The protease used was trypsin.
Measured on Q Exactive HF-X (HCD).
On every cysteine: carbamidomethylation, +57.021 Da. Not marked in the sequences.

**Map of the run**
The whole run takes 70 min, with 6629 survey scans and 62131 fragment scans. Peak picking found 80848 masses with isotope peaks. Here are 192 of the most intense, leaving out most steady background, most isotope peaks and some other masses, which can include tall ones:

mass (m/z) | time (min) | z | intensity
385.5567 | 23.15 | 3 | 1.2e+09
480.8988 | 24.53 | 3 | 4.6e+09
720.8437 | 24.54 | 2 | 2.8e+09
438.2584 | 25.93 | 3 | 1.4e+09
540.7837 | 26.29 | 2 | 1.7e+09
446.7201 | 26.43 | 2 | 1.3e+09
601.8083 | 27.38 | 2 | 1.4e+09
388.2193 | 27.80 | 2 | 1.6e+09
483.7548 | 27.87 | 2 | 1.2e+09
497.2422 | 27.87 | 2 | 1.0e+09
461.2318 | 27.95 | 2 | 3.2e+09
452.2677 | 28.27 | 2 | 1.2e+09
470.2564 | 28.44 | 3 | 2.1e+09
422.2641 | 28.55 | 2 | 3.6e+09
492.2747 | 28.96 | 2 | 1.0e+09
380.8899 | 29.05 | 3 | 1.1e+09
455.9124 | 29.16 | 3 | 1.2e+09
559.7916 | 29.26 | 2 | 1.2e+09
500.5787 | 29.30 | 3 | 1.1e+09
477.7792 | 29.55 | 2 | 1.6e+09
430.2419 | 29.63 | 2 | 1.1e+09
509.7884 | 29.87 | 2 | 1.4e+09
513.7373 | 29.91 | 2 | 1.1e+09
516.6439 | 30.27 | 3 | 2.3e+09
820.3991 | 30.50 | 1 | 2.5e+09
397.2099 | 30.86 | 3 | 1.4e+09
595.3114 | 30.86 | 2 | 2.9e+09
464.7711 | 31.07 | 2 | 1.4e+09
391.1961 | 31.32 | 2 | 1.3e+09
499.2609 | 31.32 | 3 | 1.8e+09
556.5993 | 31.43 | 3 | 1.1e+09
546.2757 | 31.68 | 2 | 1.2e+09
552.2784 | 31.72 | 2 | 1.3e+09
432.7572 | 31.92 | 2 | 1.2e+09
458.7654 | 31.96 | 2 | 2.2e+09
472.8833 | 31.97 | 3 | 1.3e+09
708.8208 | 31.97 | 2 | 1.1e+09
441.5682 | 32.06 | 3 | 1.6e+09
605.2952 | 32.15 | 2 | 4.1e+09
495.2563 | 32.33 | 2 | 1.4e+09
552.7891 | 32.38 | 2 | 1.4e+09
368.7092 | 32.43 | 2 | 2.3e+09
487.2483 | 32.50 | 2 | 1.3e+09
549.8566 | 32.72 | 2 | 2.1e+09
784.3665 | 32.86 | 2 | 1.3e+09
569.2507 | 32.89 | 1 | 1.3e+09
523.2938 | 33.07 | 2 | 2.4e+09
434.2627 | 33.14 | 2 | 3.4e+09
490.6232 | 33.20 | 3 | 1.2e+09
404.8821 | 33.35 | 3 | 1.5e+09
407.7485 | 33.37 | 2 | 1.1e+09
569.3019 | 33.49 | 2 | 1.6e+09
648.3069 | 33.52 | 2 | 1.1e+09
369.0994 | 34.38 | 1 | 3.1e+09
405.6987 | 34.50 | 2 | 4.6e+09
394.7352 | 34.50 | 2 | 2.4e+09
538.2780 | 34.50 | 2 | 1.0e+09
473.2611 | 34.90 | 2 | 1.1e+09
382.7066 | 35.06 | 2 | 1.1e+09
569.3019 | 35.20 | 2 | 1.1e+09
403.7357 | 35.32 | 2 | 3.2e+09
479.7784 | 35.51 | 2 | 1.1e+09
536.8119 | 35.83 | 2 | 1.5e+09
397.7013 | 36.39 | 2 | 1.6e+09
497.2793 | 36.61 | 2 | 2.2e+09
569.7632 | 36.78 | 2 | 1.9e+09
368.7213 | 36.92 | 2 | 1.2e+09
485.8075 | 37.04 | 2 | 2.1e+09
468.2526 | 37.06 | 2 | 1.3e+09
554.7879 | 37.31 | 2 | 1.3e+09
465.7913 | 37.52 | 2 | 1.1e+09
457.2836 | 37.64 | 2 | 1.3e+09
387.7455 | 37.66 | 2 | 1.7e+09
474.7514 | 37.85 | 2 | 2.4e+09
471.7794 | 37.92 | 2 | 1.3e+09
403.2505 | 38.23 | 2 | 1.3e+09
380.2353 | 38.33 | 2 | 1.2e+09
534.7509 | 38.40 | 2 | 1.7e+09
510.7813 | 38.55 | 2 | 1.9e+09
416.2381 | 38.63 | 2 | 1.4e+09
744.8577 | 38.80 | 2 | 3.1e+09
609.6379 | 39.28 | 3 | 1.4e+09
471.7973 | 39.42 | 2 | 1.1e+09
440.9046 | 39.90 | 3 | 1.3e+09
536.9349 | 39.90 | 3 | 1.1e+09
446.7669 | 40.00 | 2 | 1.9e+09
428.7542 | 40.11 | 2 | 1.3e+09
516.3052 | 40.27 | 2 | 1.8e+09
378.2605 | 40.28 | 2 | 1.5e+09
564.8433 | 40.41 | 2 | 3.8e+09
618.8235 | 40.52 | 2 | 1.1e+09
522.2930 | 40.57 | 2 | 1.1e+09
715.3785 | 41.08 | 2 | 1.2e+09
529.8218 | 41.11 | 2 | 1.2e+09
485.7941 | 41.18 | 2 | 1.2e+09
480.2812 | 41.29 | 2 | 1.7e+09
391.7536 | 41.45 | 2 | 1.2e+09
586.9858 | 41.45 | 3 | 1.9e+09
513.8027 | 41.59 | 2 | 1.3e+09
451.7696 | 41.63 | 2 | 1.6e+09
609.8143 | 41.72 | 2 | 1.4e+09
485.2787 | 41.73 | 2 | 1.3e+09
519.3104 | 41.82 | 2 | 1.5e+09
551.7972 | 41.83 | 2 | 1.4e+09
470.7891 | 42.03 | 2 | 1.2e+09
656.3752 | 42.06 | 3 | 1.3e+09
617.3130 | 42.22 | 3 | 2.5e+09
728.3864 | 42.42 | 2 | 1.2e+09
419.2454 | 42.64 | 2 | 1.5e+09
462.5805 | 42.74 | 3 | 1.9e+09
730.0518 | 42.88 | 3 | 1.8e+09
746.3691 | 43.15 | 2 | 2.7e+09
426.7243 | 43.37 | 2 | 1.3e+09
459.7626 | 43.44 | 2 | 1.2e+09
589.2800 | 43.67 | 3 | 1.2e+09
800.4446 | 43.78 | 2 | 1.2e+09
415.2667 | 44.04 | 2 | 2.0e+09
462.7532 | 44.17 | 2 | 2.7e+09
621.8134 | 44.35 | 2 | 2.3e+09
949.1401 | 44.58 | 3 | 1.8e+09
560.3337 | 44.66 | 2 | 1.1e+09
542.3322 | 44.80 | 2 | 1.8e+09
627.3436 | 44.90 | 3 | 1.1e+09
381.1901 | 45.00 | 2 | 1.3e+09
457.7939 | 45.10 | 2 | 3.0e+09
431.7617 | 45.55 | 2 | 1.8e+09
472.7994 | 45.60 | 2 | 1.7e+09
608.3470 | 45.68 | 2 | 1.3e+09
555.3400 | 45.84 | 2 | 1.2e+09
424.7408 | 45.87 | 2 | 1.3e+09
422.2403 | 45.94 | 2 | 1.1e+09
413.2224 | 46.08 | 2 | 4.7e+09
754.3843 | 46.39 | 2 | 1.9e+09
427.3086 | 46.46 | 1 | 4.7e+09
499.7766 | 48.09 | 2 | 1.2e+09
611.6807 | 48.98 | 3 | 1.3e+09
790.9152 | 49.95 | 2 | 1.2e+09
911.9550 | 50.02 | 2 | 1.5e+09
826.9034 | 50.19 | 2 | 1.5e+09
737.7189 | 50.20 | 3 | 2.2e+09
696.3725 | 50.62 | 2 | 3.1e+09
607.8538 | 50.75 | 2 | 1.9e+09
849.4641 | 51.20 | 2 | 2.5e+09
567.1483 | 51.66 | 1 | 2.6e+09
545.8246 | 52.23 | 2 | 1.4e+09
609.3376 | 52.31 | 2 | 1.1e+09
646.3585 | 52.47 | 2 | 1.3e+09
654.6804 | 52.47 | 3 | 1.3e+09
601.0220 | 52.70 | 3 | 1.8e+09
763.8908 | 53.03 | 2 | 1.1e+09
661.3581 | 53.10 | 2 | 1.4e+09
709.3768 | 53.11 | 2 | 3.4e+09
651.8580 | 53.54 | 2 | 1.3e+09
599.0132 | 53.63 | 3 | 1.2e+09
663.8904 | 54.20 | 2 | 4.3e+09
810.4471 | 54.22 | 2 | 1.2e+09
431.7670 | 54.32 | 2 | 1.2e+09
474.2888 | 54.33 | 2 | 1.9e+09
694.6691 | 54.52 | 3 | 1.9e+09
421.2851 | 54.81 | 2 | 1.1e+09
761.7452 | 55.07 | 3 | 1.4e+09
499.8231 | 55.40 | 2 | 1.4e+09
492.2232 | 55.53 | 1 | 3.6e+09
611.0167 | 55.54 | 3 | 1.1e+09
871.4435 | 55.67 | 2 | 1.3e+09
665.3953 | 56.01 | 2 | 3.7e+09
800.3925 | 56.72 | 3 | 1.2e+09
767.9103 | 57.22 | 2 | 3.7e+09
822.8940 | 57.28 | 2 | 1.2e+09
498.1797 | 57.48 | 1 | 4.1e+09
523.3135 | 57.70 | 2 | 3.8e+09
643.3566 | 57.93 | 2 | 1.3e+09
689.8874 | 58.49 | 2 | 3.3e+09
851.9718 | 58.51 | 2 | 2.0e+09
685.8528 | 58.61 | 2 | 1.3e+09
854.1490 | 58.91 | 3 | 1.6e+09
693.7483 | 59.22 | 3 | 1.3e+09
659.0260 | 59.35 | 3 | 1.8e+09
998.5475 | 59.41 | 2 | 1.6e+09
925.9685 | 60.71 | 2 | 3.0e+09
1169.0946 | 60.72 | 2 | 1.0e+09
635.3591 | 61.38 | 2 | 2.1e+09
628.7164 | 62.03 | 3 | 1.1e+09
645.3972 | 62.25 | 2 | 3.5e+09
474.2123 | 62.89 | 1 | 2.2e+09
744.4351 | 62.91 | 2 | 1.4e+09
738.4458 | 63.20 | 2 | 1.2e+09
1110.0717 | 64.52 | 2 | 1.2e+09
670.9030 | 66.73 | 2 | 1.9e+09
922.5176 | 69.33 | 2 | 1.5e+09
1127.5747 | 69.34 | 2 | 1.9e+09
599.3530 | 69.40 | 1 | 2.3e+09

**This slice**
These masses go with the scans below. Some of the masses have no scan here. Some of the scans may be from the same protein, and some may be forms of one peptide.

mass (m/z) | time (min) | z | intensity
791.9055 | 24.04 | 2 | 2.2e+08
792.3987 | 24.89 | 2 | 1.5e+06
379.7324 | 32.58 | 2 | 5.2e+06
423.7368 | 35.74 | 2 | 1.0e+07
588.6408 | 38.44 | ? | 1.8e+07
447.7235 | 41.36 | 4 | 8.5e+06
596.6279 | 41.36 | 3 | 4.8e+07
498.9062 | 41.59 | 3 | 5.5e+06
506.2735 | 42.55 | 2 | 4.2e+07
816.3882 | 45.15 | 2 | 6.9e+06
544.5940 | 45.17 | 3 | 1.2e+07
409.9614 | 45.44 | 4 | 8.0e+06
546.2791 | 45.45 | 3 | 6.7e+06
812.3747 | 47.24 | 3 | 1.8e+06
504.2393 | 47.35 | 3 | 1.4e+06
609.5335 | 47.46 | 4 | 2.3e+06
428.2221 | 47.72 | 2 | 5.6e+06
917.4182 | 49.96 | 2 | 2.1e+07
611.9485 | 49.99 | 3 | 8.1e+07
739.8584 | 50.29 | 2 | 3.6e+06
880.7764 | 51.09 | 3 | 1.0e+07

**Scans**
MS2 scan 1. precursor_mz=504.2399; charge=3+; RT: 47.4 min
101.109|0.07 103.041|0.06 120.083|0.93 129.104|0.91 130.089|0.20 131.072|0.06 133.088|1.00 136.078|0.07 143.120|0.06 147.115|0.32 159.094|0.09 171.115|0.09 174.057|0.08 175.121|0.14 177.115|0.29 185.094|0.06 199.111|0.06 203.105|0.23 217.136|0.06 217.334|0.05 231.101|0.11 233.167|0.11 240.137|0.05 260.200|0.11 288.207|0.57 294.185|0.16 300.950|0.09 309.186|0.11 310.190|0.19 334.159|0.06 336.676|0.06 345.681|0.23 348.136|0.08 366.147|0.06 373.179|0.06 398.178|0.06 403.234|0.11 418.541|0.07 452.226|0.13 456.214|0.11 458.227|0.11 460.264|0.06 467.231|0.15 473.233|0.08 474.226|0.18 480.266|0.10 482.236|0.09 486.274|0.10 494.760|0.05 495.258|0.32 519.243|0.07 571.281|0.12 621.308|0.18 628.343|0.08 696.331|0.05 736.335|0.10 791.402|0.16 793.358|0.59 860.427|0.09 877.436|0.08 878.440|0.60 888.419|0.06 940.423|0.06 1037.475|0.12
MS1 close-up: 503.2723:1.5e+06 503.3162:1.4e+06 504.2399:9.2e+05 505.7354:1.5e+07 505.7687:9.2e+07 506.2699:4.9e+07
Ion assignments:
y1 +R	175.121
y2 +I	288.207
y3 +D	403.234
y4 +W[+31.9898]	621.308
y5 +D	736.335
y6 +G	793.358
y7 +F	940.423
y8 +P	1037.475
y8(2+)	519.243
b2 +TE	231.101
b4 +KD	474.226
b5 +P	571.281
y11-H2O(2+)	696.331
b4-H2O	456.214
a2	203.105
internal EKD	373.179
imm(K)	101.109
imm(F)	120.083
imm(W)	159.094
First choice: TEKDPFGDW[+31.9898]DIR (90%)

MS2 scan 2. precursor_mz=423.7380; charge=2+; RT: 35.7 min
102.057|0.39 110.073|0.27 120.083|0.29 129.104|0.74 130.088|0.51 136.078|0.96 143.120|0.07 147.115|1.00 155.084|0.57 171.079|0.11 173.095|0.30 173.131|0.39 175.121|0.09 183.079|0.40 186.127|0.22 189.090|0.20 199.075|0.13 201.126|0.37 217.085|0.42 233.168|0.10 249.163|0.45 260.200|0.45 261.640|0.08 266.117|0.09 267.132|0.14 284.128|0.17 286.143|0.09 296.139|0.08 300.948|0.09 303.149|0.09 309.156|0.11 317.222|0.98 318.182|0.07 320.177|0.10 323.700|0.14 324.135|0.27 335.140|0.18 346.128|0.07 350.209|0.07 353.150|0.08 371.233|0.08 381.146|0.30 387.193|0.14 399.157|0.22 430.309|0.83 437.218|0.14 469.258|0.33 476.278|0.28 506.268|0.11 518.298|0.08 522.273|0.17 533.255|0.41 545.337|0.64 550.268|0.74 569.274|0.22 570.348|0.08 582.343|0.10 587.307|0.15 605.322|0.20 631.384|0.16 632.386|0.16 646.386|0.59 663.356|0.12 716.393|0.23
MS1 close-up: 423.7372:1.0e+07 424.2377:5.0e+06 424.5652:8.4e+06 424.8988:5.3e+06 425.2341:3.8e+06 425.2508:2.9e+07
Ion assignments: none
First choice: unidentified

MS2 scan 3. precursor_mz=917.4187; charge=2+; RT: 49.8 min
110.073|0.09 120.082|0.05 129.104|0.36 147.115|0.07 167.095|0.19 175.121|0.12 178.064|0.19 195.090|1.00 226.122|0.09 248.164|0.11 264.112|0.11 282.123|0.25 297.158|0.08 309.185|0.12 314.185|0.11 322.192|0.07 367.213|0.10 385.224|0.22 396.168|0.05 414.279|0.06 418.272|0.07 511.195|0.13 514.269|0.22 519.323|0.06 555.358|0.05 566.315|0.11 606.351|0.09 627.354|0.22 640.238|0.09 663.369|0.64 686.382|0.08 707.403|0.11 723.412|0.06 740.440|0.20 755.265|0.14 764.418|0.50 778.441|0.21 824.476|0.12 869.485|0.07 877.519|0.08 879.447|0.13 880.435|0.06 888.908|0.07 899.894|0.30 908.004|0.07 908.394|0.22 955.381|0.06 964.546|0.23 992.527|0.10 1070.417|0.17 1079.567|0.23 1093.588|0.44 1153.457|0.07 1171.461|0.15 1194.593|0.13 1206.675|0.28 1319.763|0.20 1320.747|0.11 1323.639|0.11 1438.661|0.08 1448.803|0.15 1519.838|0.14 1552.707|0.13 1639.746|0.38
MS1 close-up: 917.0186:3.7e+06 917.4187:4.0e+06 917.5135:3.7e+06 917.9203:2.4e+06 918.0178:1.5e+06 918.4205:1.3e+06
Ion assignments:
y1 +R	175.121
y2 +F	322.192
y4 +PF	566.315
y5 +P	663.369
y6 +T	764.418
y7 +D	879.447
y8 +L	992.527
y9 +S	1079.567
y10 +D	1194.593
y11 +E	1323.639
y12 +D	1438.661
y13 +N	1552.707
y14 +S	1639.746
y15(2+) +H	888.908
b2 +GH	195.090
b3 +S	282.123
b4 +N	396.168
b5 +D	511.195
b6 +E	640.238
b7 +D	755.265
b9 +SL	955.381
b10 +D	1070.417
b11 +T	1171.461
b3-H2O	264.112
b11-H2O	1153.457
a2	167.095
imm(H)	110.073
imm(F)	120.082
First choice: GHSNDEDSLDTPPFFR (99%)
Further peaks fit a co-eluting peptide: ANKAELIESVATSTGLTK/2 at m/z 917.01, with y1 147.115, y2 248.164, b3 314.185, b4 385.224, y4 418.272, b5 514.269, y5 519.323, y6 606.351, b6 627.354, y7 707.403, b7 740.440, y8 778.441, b8 869.485, y10 964.546, y11 1093.588, y12 1206.675, y13 1319.763, y14 1448.803, y15 1519.838

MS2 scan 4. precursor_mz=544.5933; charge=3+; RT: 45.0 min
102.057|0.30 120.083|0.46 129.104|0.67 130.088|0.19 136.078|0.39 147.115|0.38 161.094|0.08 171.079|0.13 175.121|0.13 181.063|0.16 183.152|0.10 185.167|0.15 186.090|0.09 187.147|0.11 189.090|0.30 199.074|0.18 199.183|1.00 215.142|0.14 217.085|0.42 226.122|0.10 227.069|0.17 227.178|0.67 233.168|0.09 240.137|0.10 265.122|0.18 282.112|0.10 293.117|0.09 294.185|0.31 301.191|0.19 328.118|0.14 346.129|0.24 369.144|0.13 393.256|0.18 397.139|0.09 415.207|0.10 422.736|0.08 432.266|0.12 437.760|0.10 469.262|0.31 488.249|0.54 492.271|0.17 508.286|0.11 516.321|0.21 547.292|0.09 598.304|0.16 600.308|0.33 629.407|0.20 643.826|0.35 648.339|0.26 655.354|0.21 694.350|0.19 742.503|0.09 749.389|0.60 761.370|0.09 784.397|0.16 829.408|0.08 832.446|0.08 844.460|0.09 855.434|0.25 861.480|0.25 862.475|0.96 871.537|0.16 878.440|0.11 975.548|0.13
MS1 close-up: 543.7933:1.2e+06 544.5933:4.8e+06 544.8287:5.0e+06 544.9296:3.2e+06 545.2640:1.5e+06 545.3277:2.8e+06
Ion assignments:
y1 +K	147.115
y2 +F	294.185
y3 +V	393.256
y4 +D	508.286
y5 +F	655.354
y6 +E	784.397
y7 +A	855.434
y8(2+) +K	492.271
y10(2+) +SE	600.308
y11(2+) +S	643.826
y12(2+) +T	694.350
b3 +EDT	346.129
y1-H2O	129.104
y1-NH3	130.088
b2-H2O	227.069
b3-H2O	328.118
a1	102.057
a2	217.085
imm(F)	120.083
First choice: EDTSSEKAEFDVFK (99%)

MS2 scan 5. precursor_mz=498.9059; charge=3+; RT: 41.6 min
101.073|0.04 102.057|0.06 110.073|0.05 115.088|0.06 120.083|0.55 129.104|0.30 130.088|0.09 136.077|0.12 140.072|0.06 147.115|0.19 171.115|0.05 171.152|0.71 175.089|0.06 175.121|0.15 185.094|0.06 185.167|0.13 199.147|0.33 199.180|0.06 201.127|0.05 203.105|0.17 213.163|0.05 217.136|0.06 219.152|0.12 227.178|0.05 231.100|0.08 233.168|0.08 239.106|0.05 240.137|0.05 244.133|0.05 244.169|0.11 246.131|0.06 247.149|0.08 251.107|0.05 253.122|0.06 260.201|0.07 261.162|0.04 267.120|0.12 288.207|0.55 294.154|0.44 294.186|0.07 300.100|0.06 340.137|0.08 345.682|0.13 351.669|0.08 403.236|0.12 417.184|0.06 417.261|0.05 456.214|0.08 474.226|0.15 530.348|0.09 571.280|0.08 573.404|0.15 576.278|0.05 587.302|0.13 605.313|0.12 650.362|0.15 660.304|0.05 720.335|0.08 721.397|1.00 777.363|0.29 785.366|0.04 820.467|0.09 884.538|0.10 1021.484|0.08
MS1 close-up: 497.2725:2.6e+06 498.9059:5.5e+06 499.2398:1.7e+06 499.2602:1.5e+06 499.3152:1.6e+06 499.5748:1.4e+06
Against scan 1, this peptide measures about 16.00 Da lighter. Shared peaks include that scan's b2, b4, b5, y1, y2 and y3. Moved by the same mass: scan 1's y4 to 605.313, y5 to 720.335, y6 to 777.363, y8 to 1021.484.
Ion assignments:
y1 +R	175.121
y2 +I	288.207
y3 +D	403.236
y4 +W[+15.9949]	605.313
y5 +D	720.335
y6 +G	777.363
y8 +PF	1021.484
b2 +TE	231.100
b4 +KD	474.226
b5 +P	571.280
y4-H2O	587.302
y4-H2O(2+)	294.154
y5-H2O(2+)	351.669
b4-H2O	456.214
a2	203.105
internal DPFG	417.184
imm(E)	102.057
imm(F)	120.083
First choice: TEKDPFGDW[+15.9949]DIR (90%)

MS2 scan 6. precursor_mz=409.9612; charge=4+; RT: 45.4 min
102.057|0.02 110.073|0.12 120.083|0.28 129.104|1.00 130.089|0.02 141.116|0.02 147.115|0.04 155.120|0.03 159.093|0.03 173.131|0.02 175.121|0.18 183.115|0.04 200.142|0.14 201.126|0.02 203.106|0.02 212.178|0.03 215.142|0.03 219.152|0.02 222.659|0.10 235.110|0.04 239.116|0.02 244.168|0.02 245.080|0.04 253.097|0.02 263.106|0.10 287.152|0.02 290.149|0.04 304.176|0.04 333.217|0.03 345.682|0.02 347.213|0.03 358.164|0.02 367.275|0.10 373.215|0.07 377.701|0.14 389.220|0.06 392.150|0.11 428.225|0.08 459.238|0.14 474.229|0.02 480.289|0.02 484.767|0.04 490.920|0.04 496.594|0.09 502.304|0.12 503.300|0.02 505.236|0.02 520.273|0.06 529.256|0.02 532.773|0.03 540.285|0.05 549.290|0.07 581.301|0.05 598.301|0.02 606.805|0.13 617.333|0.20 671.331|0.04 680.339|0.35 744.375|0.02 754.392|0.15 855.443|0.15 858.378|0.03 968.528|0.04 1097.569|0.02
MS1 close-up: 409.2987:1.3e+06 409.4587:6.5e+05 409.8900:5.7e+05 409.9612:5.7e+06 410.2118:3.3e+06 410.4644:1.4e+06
Ion assignments:
y1 +R	175.121
y3(2+) +IR	222.659
y5(2+) +WD	373.215
y7(2+) +GD	459.238
y8(2+) +F	532.773
y9(2+) +P	581.301
b4	474.229
a2	203.106
imm(E)	102.057
imm(F)	120.083
imm(W)	159.093
First choice: TEKDPFGDWDIRR via the M+2 peak (95%)

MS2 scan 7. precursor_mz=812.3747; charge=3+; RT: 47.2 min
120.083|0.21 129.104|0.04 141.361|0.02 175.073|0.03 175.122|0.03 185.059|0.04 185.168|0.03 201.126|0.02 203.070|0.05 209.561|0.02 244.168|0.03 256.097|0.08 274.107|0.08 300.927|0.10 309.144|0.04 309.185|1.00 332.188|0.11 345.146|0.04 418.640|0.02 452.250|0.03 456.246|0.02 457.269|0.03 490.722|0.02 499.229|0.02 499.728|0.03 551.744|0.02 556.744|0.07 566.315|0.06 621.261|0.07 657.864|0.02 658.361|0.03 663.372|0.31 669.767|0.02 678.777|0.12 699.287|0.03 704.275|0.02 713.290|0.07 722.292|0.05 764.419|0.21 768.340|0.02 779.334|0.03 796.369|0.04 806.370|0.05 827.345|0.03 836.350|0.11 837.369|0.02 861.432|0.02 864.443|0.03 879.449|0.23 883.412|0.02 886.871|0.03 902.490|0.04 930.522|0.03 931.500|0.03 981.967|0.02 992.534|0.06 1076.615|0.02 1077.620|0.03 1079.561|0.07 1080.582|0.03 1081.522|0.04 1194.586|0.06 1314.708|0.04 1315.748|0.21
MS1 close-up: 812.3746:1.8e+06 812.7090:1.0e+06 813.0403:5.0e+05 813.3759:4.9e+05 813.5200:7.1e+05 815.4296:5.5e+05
Compared with scan 3, the neutral mass is about 601.28 Da heavier. The peaks in common include that scan's y1, y4, y5, y6, y7, y8, y9 and y10. Moved by the same mass: that scan's b2 to 796.369 (b8 here), b3 to 883.412 (b9 here).
Ion assignments:
y1 +R	175.122
y4 +PFF	566.315
y5 +P	663.372
y5(2+)	332.188
y6 +T	764.419
y7 +D	879.449
y8 +L	992.534
y9 +S	1079.561
y10 +D	1194.586
y19(2+)	1081.522
b2 +DS	203.070
b3 +A	274.107
b4 +A	345.146
b8	796.369
b9 +S	883.412
b10(2+) +N	499.229
b11(2+) +D	556.744
b12(2+) +E	621.261
b13(2+) +D	678.777
b14(2+) +S	722.292
b16(2+) +LD	836.350
b17(2+) +T	886.871
y7-H2O	861.432
y13-NH3(2+)	768.340
b2-H2O	185.059
b3-H2O	256.097
b8-NH3	779.334
b13-H2O(2+)	669.767
b14-H2O(2+)	713.290
b16-H2O(2+)	827.345
a2	175.073
p-H2O(3+)	806.370
internal SL	201.126
imm(F)	120.083
b10(2+) iso1	499.728
First choice: DSAAEKGHSNDEDSLDTPPFFR (99%)

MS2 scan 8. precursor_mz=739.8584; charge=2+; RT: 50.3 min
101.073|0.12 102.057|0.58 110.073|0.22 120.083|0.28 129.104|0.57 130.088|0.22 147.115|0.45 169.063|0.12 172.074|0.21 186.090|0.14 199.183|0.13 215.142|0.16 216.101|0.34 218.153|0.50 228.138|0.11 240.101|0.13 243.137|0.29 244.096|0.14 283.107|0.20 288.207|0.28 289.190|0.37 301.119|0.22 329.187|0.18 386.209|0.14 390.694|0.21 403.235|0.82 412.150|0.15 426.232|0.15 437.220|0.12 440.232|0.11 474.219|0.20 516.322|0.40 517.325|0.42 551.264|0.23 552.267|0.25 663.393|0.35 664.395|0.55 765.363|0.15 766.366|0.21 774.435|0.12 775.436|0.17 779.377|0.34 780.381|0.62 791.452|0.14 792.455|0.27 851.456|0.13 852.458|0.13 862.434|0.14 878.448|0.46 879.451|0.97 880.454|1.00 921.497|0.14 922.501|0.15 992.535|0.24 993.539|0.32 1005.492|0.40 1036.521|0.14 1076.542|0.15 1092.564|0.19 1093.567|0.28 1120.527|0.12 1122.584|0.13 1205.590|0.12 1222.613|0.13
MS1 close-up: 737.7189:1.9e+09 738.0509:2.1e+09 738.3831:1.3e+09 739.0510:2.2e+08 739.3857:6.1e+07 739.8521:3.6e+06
Compared with scan 5, this peptide measures about 15.99 Da lighter. The peaks in common include scan 5's y2 and y3. Shifted by that mass: that scan's y8 to 1005.492.
Ion assignments:
y2 +IR	288.207
y3 +D	403.235
y8	1005.492
y9 +D	1120.527
y3-NH3	386.209
imm(E)	102.057
imm(F)	120.083
First choice: TEKDPFGDWDIR (90%)

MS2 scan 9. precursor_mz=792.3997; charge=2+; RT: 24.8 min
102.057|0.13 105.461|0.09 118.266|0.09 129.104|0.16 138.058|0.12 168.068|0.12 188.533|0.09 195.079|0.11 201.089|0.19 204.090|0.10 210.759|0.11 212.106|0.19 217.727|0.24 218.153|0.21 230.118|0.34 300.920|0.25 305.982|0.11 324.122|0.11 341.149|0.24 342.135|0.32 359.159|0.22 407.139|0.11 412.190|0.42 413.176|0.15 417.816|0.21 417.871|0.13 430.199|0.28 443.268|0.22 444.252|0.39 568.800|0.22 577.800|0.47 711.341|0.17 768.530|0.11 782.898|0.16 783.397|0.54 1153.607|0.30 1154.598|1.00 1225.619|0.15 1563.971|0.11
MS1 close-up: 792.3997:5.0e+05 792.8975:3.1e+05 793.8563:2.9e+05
Ion assignments:
y2 +AK	218.153
y4 +PQ	443.268
y11	1154.598
y11(2+)	577.800
y12 +A	1225.619
b2 +QT	230.118
b3 +E	359.159
b4 +A	430.199
y1-H2O	129.104
y11-H2O(2+)	568.800
b2-H2O	212.106
b3-H2O	341.149
b3-NH3	342.135
b4-H2O	412.190
b4-NH3	413.176
p-H2O(2+)	783.397
internal EA	201.089
imm(E)	102.057
First choice: QTEAPATN[+0.9840]QQAPQAK (40%); QTEAPATNQQAPQ[+0.9840]AK (30%); QTEAPATNQ[+0.9840]QAPQAK (10%); QTEAPATNQQ[+0.9840]APQAK (10%)
The doubt is over which residue is modified.

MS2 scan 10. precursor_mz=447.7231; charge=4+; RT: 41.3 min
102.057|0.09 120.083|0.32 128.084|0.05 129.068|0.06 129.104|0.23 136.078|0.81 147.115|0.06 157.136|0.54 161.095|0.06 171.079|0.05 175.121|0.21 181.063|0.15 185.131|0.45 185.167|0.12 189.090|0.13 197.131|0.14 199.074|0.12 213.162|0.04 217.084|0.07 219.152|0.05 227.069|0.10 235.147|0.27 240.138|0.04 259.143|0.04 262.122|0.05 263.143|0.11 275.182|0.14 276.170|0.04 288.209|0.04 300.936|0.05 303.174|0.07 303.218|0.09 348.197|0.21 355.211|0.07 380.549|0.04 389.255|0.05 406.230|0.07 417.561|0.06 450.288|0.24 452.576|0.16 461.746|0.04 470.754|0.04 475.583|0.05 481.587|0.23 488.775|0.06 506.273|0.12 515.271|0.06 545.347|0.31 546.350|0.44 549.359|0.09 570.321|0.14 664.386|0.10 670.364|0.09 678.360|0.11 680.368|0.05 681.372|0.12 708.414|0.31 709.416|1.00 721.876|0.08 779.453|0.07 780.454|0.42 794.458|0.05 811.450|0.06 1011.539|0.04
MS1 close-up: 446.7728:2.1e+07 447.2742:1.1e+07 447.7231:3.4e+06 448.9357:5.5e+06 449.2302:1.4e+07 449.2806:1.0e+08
Relative to scan 4, the neutral mass is about 156.11 Da heavier. Shifted by that mass: that scan's y1 to 303.218 (y2 here), y2 to 450.288 (y3 here), y3 to 549.359 (y4 here), y4 to 664.386 (y5 here), y5 to 811.450 (y6 here).
Ion assignments:
y1 +R	175.121
y2 +K	303.218
y3 +F	450.288
y4 +V	549.359
y4(2+)	275.182
y5 +D	664.386
y6 +F	811.450
y6(2+)	406.230
y7(2+) +E	470.754
y8 +A	1011.539
y8(2+)	506.273
y9(2+) +K	570.321
y9(3+)	380.549
y11(2+) +SE	678.360
y11(3+)	452.576
y12(2+) +S	721.876
y12(3+)	481.587
y13(3+) +T	515.271
y7-H2O(2+)	461.746
b2-H2O	227.069
a1	102.057
a2	217.084
imm(F)	120.083
First choice: EDTSSEKAEFDVFKR (99%)

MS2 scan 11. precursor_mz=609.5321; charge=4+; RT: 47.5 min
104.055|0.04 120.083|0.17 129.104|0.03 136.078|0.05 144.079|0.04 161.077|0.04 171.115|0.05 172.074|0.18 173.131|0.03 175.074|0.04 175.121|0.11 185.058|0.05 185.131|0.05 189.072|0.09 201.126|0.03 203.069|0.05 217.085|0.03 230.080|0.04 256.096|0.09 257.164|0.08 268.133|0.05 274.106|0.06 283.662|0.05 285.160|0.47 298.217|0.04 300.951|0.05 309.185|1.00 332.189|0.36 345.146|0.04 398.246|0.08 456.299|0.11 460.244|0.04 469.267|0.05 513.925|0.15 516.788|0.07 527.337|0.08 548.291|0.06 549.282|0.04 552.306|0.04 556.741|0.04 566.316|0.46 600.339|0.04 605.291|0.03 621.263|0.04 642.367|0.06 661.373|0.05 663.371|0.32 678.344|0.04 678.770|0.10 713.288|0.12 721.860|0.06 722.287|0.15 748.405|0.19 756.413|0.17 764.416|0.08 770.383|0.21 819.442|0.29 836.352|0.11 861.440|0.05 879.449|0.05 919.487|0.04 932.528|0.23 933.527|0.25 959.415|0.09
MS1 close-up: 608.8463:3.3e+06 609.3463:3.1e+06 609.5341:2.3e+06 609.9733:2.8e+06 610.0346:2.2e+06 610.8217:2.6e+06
The same neutral mass as scan 7, at another charge and at about the same time. Shared peaks include scan 7's b14(2+), b16(2+), y1, y4, y5, y5(2+), y6 and y7.
Ion assignments:
y1 +R	175.121
y3 +FF	469.267
y4 +P	566.316
y4(2+)	283.662
y5 +P	663.371
y5(2+)	332.189
y6 +T	764.416
y7 +D	879.449
b2 +DS	203.069
b3 +A	274.106
b4 +A	345.146
b11(2+)	556.741
b12(2+) +E	621.263
b14(2+) +DS	722.287
b16(2+) +LD	836.352
y7-H2O	861.440
b2-H2O	185.058
b3-H2O	256.096
b14-H2O(2+)	713.288
a2	175.074
imm(F)	120.083
First choice: DSAAEKGHSNDEDSLDTPPFFR (99%)
Further peaks fit a co-eluting peptide: NGLLASLNSTAR/2 at m/z 608.85, with b2 172.074, b3 285.160, b4 398.246, y6 661.373, y7 748.405, y8 819.442, y9 932.528

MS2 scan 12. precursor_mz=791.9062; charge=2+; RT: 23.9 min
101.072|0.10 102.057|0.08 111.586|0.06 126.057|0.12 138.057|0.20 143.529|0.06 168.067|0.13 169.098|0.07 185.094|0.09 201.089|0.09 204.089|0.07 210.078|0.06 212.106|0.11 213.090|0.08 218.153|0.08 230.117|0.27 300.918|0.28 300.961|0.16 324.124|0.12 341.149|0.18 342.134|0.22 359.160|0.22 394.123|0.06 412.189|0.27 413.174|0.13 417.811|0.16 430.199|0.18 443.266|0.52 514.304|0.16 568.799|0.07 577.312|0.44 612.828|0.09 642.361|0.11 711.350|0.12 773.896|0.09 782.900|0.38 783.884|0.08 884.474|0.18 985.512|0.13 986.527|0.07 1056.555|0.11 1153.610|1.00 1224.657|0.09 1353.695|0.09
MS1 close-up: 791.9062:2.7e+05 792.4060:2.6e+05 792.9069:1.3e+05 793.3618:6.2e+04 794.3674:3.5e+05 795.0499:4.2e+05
Ion assignments:
y2 +AK	218.153
y4 +PQ	443.266
y5 +A	514.304
y6 +Q	642.361
y8 +NQ	884.474
y9 +T	985.512
y10 +A	1056.555
y11 +P	1153.610
y11(2+)	577.312
y12 +A	1224.657
y12(2+)	612.828
y13 +E	1353.695
b2 +QT	230.117
b3 +E	359.160
b4 +A	430.199
y11-NH3(2+)	568.799
b2-H2O	212.106
b2-NH3	213.090
b3-H2O	341.149
b3-NH3	342.134
b4-H2O	412.189
b4-NH3	413.174
a1	101.072
p-H2O(2+)	782.900
internal AP	169.098
internal EA	201.089
imm(E)	102.057
First choice: QTEAPATNQQAPQAK (99%)

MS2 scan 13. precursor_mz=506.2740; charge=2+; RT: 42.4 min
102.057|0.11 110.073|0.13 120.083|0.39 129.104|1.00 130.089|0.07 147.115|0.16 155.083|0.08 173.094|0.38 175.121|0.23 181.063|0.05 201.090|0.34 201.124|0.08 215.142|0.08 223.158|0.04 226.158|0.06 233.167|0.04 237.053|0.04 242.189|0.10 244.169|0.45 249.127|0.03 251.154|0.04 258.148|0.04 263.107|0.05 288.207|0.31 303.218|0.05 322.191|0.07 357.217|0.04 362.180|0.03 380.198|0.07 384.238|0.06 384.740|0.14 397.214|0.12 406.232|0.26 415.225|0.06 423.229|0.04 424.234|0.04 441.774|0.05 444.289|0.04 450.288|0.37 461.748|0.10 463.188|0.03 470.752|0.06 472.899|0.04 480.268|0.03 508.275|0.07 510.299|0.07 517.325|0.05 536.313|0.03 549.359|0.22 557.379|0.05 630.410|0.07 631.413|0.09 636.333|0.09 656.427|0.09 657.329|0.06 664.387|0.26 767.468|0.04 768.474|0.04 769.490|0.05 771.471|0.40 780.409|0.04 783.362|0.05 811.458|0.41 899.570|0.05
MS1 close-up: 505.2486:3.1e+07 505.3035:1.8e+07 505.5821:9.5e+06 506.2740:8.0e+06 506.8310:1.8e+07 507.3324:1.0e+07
Compared with scan 10, the neutral mass is about 776.33 Da lighter. The peaks in common include scan 10's y1, y2, y3, y4, y5, y6, y6(2+) and y7(2+).
Ion assignments:
y1 +R	175.121
y2 +K	303.218
y3 +F	450.288
y4 +V	549.359
y5 +D	664.387
y6 +F	811.458
y6(2+)	406.232
y7(2+) +E	470.752
b2 +AE	201.090
b4 +FD	463.188
y7-H2O(2+)	461.748
a2	173.094
imm(E)	102.057
imm(F)	120.083
First choice: AEFDVFKR (99%)
Further peaks fit a co-eluting peptide: LKDVLSIPK/2 at m/z 506.83, with y1 147.115, b2 242.189, y2 244.169, b3 357.217, y4 444.289, b7 769.490, y7 771.471, y8 899.570

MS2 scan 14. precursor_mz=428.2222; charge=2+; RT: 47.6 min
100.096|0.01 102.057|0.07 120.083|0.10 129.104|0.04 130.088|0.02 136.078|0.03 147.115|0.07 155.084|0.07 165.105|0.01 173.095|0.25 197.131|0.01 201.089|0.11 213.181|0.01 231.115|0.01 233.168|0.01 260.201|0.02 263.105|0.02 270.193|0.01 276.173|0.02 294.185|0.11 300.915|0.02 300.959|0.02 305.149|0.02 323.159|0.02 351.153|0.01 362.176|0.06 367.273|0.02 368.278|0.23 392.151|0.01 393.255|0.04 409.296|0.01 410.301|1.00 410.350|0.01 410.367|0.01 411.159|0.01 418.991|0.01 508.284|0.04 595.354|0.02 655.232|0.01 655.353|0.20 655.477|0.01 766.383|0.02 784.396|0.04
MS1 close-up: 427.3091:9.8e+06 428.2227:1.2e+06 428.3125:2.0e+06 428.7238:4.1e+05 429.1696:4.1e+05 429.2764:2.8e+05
Compared with scan 13, this peptide measures about 156.10 Da lighter. The peaks in common include scan 13's b2. Moved by the same mass: that scan's y2 to 147.115 (y1 here), y3 to 294.185 (y2 here), y4 to 393.255 (y3 here), y5 to 508.284 (y4 here), y6 to 655.353 (y5 here).
Ion assignments:
y1 +K	147.115
y2 +F	294.185
y3 +V	393.255
y4 +D	508.284
y5 +F	655.353
y6 +E	784.396
b2 +AE	201.089
y1-H2O	129.104
y1-NH3	130.088
y2-H2O	276.173
y6-H2O	766.383
a2	173.095
internal FDV	362.176
internal EFD	392.151
imm(E)	102.057
imm(F)	120.083
First choice: AEFDVFK (99%)

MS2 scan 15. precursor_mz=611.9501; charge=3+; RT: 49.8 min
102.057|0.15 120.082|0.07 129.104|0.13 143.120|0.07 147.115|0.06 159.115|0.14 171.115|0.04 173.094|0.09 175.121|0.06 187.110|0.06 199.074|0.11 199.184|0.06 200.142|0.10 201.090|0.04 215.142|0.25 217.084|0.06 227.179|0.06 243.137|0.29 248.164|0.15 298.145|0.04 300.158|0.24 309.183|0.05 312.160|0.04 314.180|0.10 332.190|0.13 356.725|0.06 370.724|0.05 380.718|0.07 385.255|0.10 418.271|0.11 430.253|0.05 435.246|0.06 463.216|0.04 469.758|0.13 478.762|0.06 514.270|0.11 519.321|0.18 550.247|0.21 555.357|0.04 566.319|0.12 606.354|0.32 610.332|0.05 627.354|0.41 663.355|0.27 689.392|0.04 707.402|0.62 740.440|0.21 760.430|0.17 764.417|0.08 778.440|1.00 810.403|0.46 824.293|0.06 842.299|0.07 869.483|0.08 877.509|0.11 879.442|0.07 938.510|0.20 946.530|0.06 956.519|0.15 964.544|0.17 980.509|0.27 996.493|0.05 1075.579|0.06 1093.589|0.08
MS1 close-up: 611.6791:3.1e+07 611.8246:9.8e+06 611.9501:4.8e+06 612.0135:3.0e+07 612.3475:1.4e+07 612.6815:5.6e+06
The same neutral mass as scan 3, at another charge and at about the same time. Recurring here: that scan's y1, y4, y5, y6 and y7.
Ion assignments:
y1 +R	175.121
y4 +PFF	566.319
y5 +P	663.355
y5(2+)	332.190
y6 +T	764.417
y7 +D	879.442
b8	842.299
b8-H2O	824.293
imm(E)	102.057
imm(F)	120.082
First choice: GHSNDEDSLDTPPFFR (90%)
Further peaks fit a co-eluting peptide: ANKAELIESVATSTGLTK/3 at m/z 611.68, with y1 147.115, y2 248.164, y4 418.271, b5 514.270, y5 519.321, y6 606.354, b6 627.354, y7 707.402, b7 740.440, y8 778.440, b8 869.483, y9 877.509, b9 956.519, y10 964.544, y11 1093.589

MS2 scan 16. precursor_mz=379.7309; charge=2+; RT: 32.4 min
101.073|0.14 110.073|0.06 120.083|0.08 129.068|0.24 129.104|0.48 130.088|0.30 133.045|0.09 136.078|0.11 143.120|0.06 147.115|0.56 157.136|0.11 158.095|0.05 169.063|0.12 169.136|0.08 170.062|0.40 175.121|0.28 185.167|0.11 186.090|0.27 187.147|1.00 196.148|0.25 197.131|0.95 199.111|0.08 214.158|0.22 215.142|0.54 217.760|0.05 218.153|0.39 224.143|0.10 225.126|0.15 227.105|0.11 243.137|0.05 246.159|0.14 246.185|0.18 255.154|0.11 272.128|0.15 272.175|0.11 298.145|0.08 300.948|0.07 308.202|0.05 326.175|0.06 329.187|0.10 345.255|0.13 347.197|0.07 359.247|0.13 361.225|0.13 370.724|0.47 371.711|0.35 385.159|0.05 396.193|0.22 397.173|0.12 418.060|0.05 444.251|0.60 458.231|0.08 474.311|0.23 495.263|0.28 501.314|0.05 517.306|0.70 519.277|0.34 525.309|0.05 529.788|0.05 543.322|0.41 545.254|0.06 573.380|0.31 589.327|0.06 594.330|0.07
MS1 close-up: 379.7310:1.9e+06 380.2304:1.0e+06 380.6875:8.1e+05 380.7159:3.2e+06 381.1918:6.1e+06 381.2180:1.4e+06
Ion assignments:
y1 +K	147.115
y2 +V	246.185
y3 +V	345.255
y5 +GD	517.306
y1-NH3	130.088
b2-H2O	224.143
b2-NH3	225.126
b4-H2O	396.193
b4-NH3	397.173
b5-H2O	495.263
b6-H2O	594.330
a1	101.073
a2	214.158
p-H2O(2+)	370.724
First choice: QIGDVVK (75%)

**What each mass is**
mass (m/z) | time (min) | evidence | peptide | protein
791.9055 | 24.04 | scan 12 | QTEAPATNQQAPQAK | ftsZ
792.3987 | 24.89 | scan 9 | QTEAPATN[+0.9840]QQAPQAK (site uncertain) | ftsZ
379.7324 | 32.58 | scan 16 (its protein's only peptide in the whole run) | QIGDVVK (uncertain) | Helix-turn-helix transcriptional regulator (A0AAW9K5S5), if the peptide is right (rests on one peptide)
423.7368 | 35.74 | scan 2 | not assigned | -
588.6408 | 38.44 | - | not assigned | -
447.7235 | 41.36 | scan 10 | EDTSSEKAEFDVFKR | ftsZ
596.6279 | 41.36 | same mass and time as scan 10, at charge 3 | EDTSSEKAEFDVFKR | ftsZ
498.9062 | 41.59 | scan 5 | TEKDPFGDW[+15.9949]DIR | ftsZ
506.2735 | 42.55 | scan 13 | AEFDVFKR | ftsZ
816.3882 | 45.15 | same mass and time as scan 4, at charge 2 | EDTSSEKAEFDVFK | ftsZ
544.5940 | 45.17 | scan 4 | EDTSSEKAEFDVFK | ftsZ
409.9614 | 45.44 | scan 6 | TEKDPFGDWDIRR via the M+2 peak | ftsZ
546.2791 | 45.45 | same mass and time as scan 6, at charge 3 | TEKDPFGDWDIRR via the M+2 peak | ftsZ
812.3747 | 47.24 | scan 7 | DSAAEKGHSNDEDSLDTPPFFR | ftsZ
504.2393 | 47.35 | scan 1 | TEKDPFGDW[+31.9898]DIR | ftsZ
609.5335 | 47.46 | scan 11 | DSAAEKGHSNDEDSLDTPPFFR | ftsZ
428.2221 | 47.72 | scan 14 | AEFDVFK | ftsZ
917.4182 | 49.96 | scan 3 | GHSNDEDSLDTPPFFR | ftsZ
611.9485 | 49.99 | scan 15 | GHSNDEDSLDTPPFFR | ftsZ
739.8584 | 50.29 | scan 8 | TEKDPFGDWDIR | ftsZ
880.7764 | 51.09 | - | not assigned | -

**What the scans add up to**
- Scans 1, 3, 4, 5, 6, 7, 8, 9, 10, 11, 12, 13, 14 and 15: 9 peptides of Cell division protein FtsZ (ftsZ, A0AAW9K2R4). These scans cover residues 344-371 and 384-420 of its 424 residues.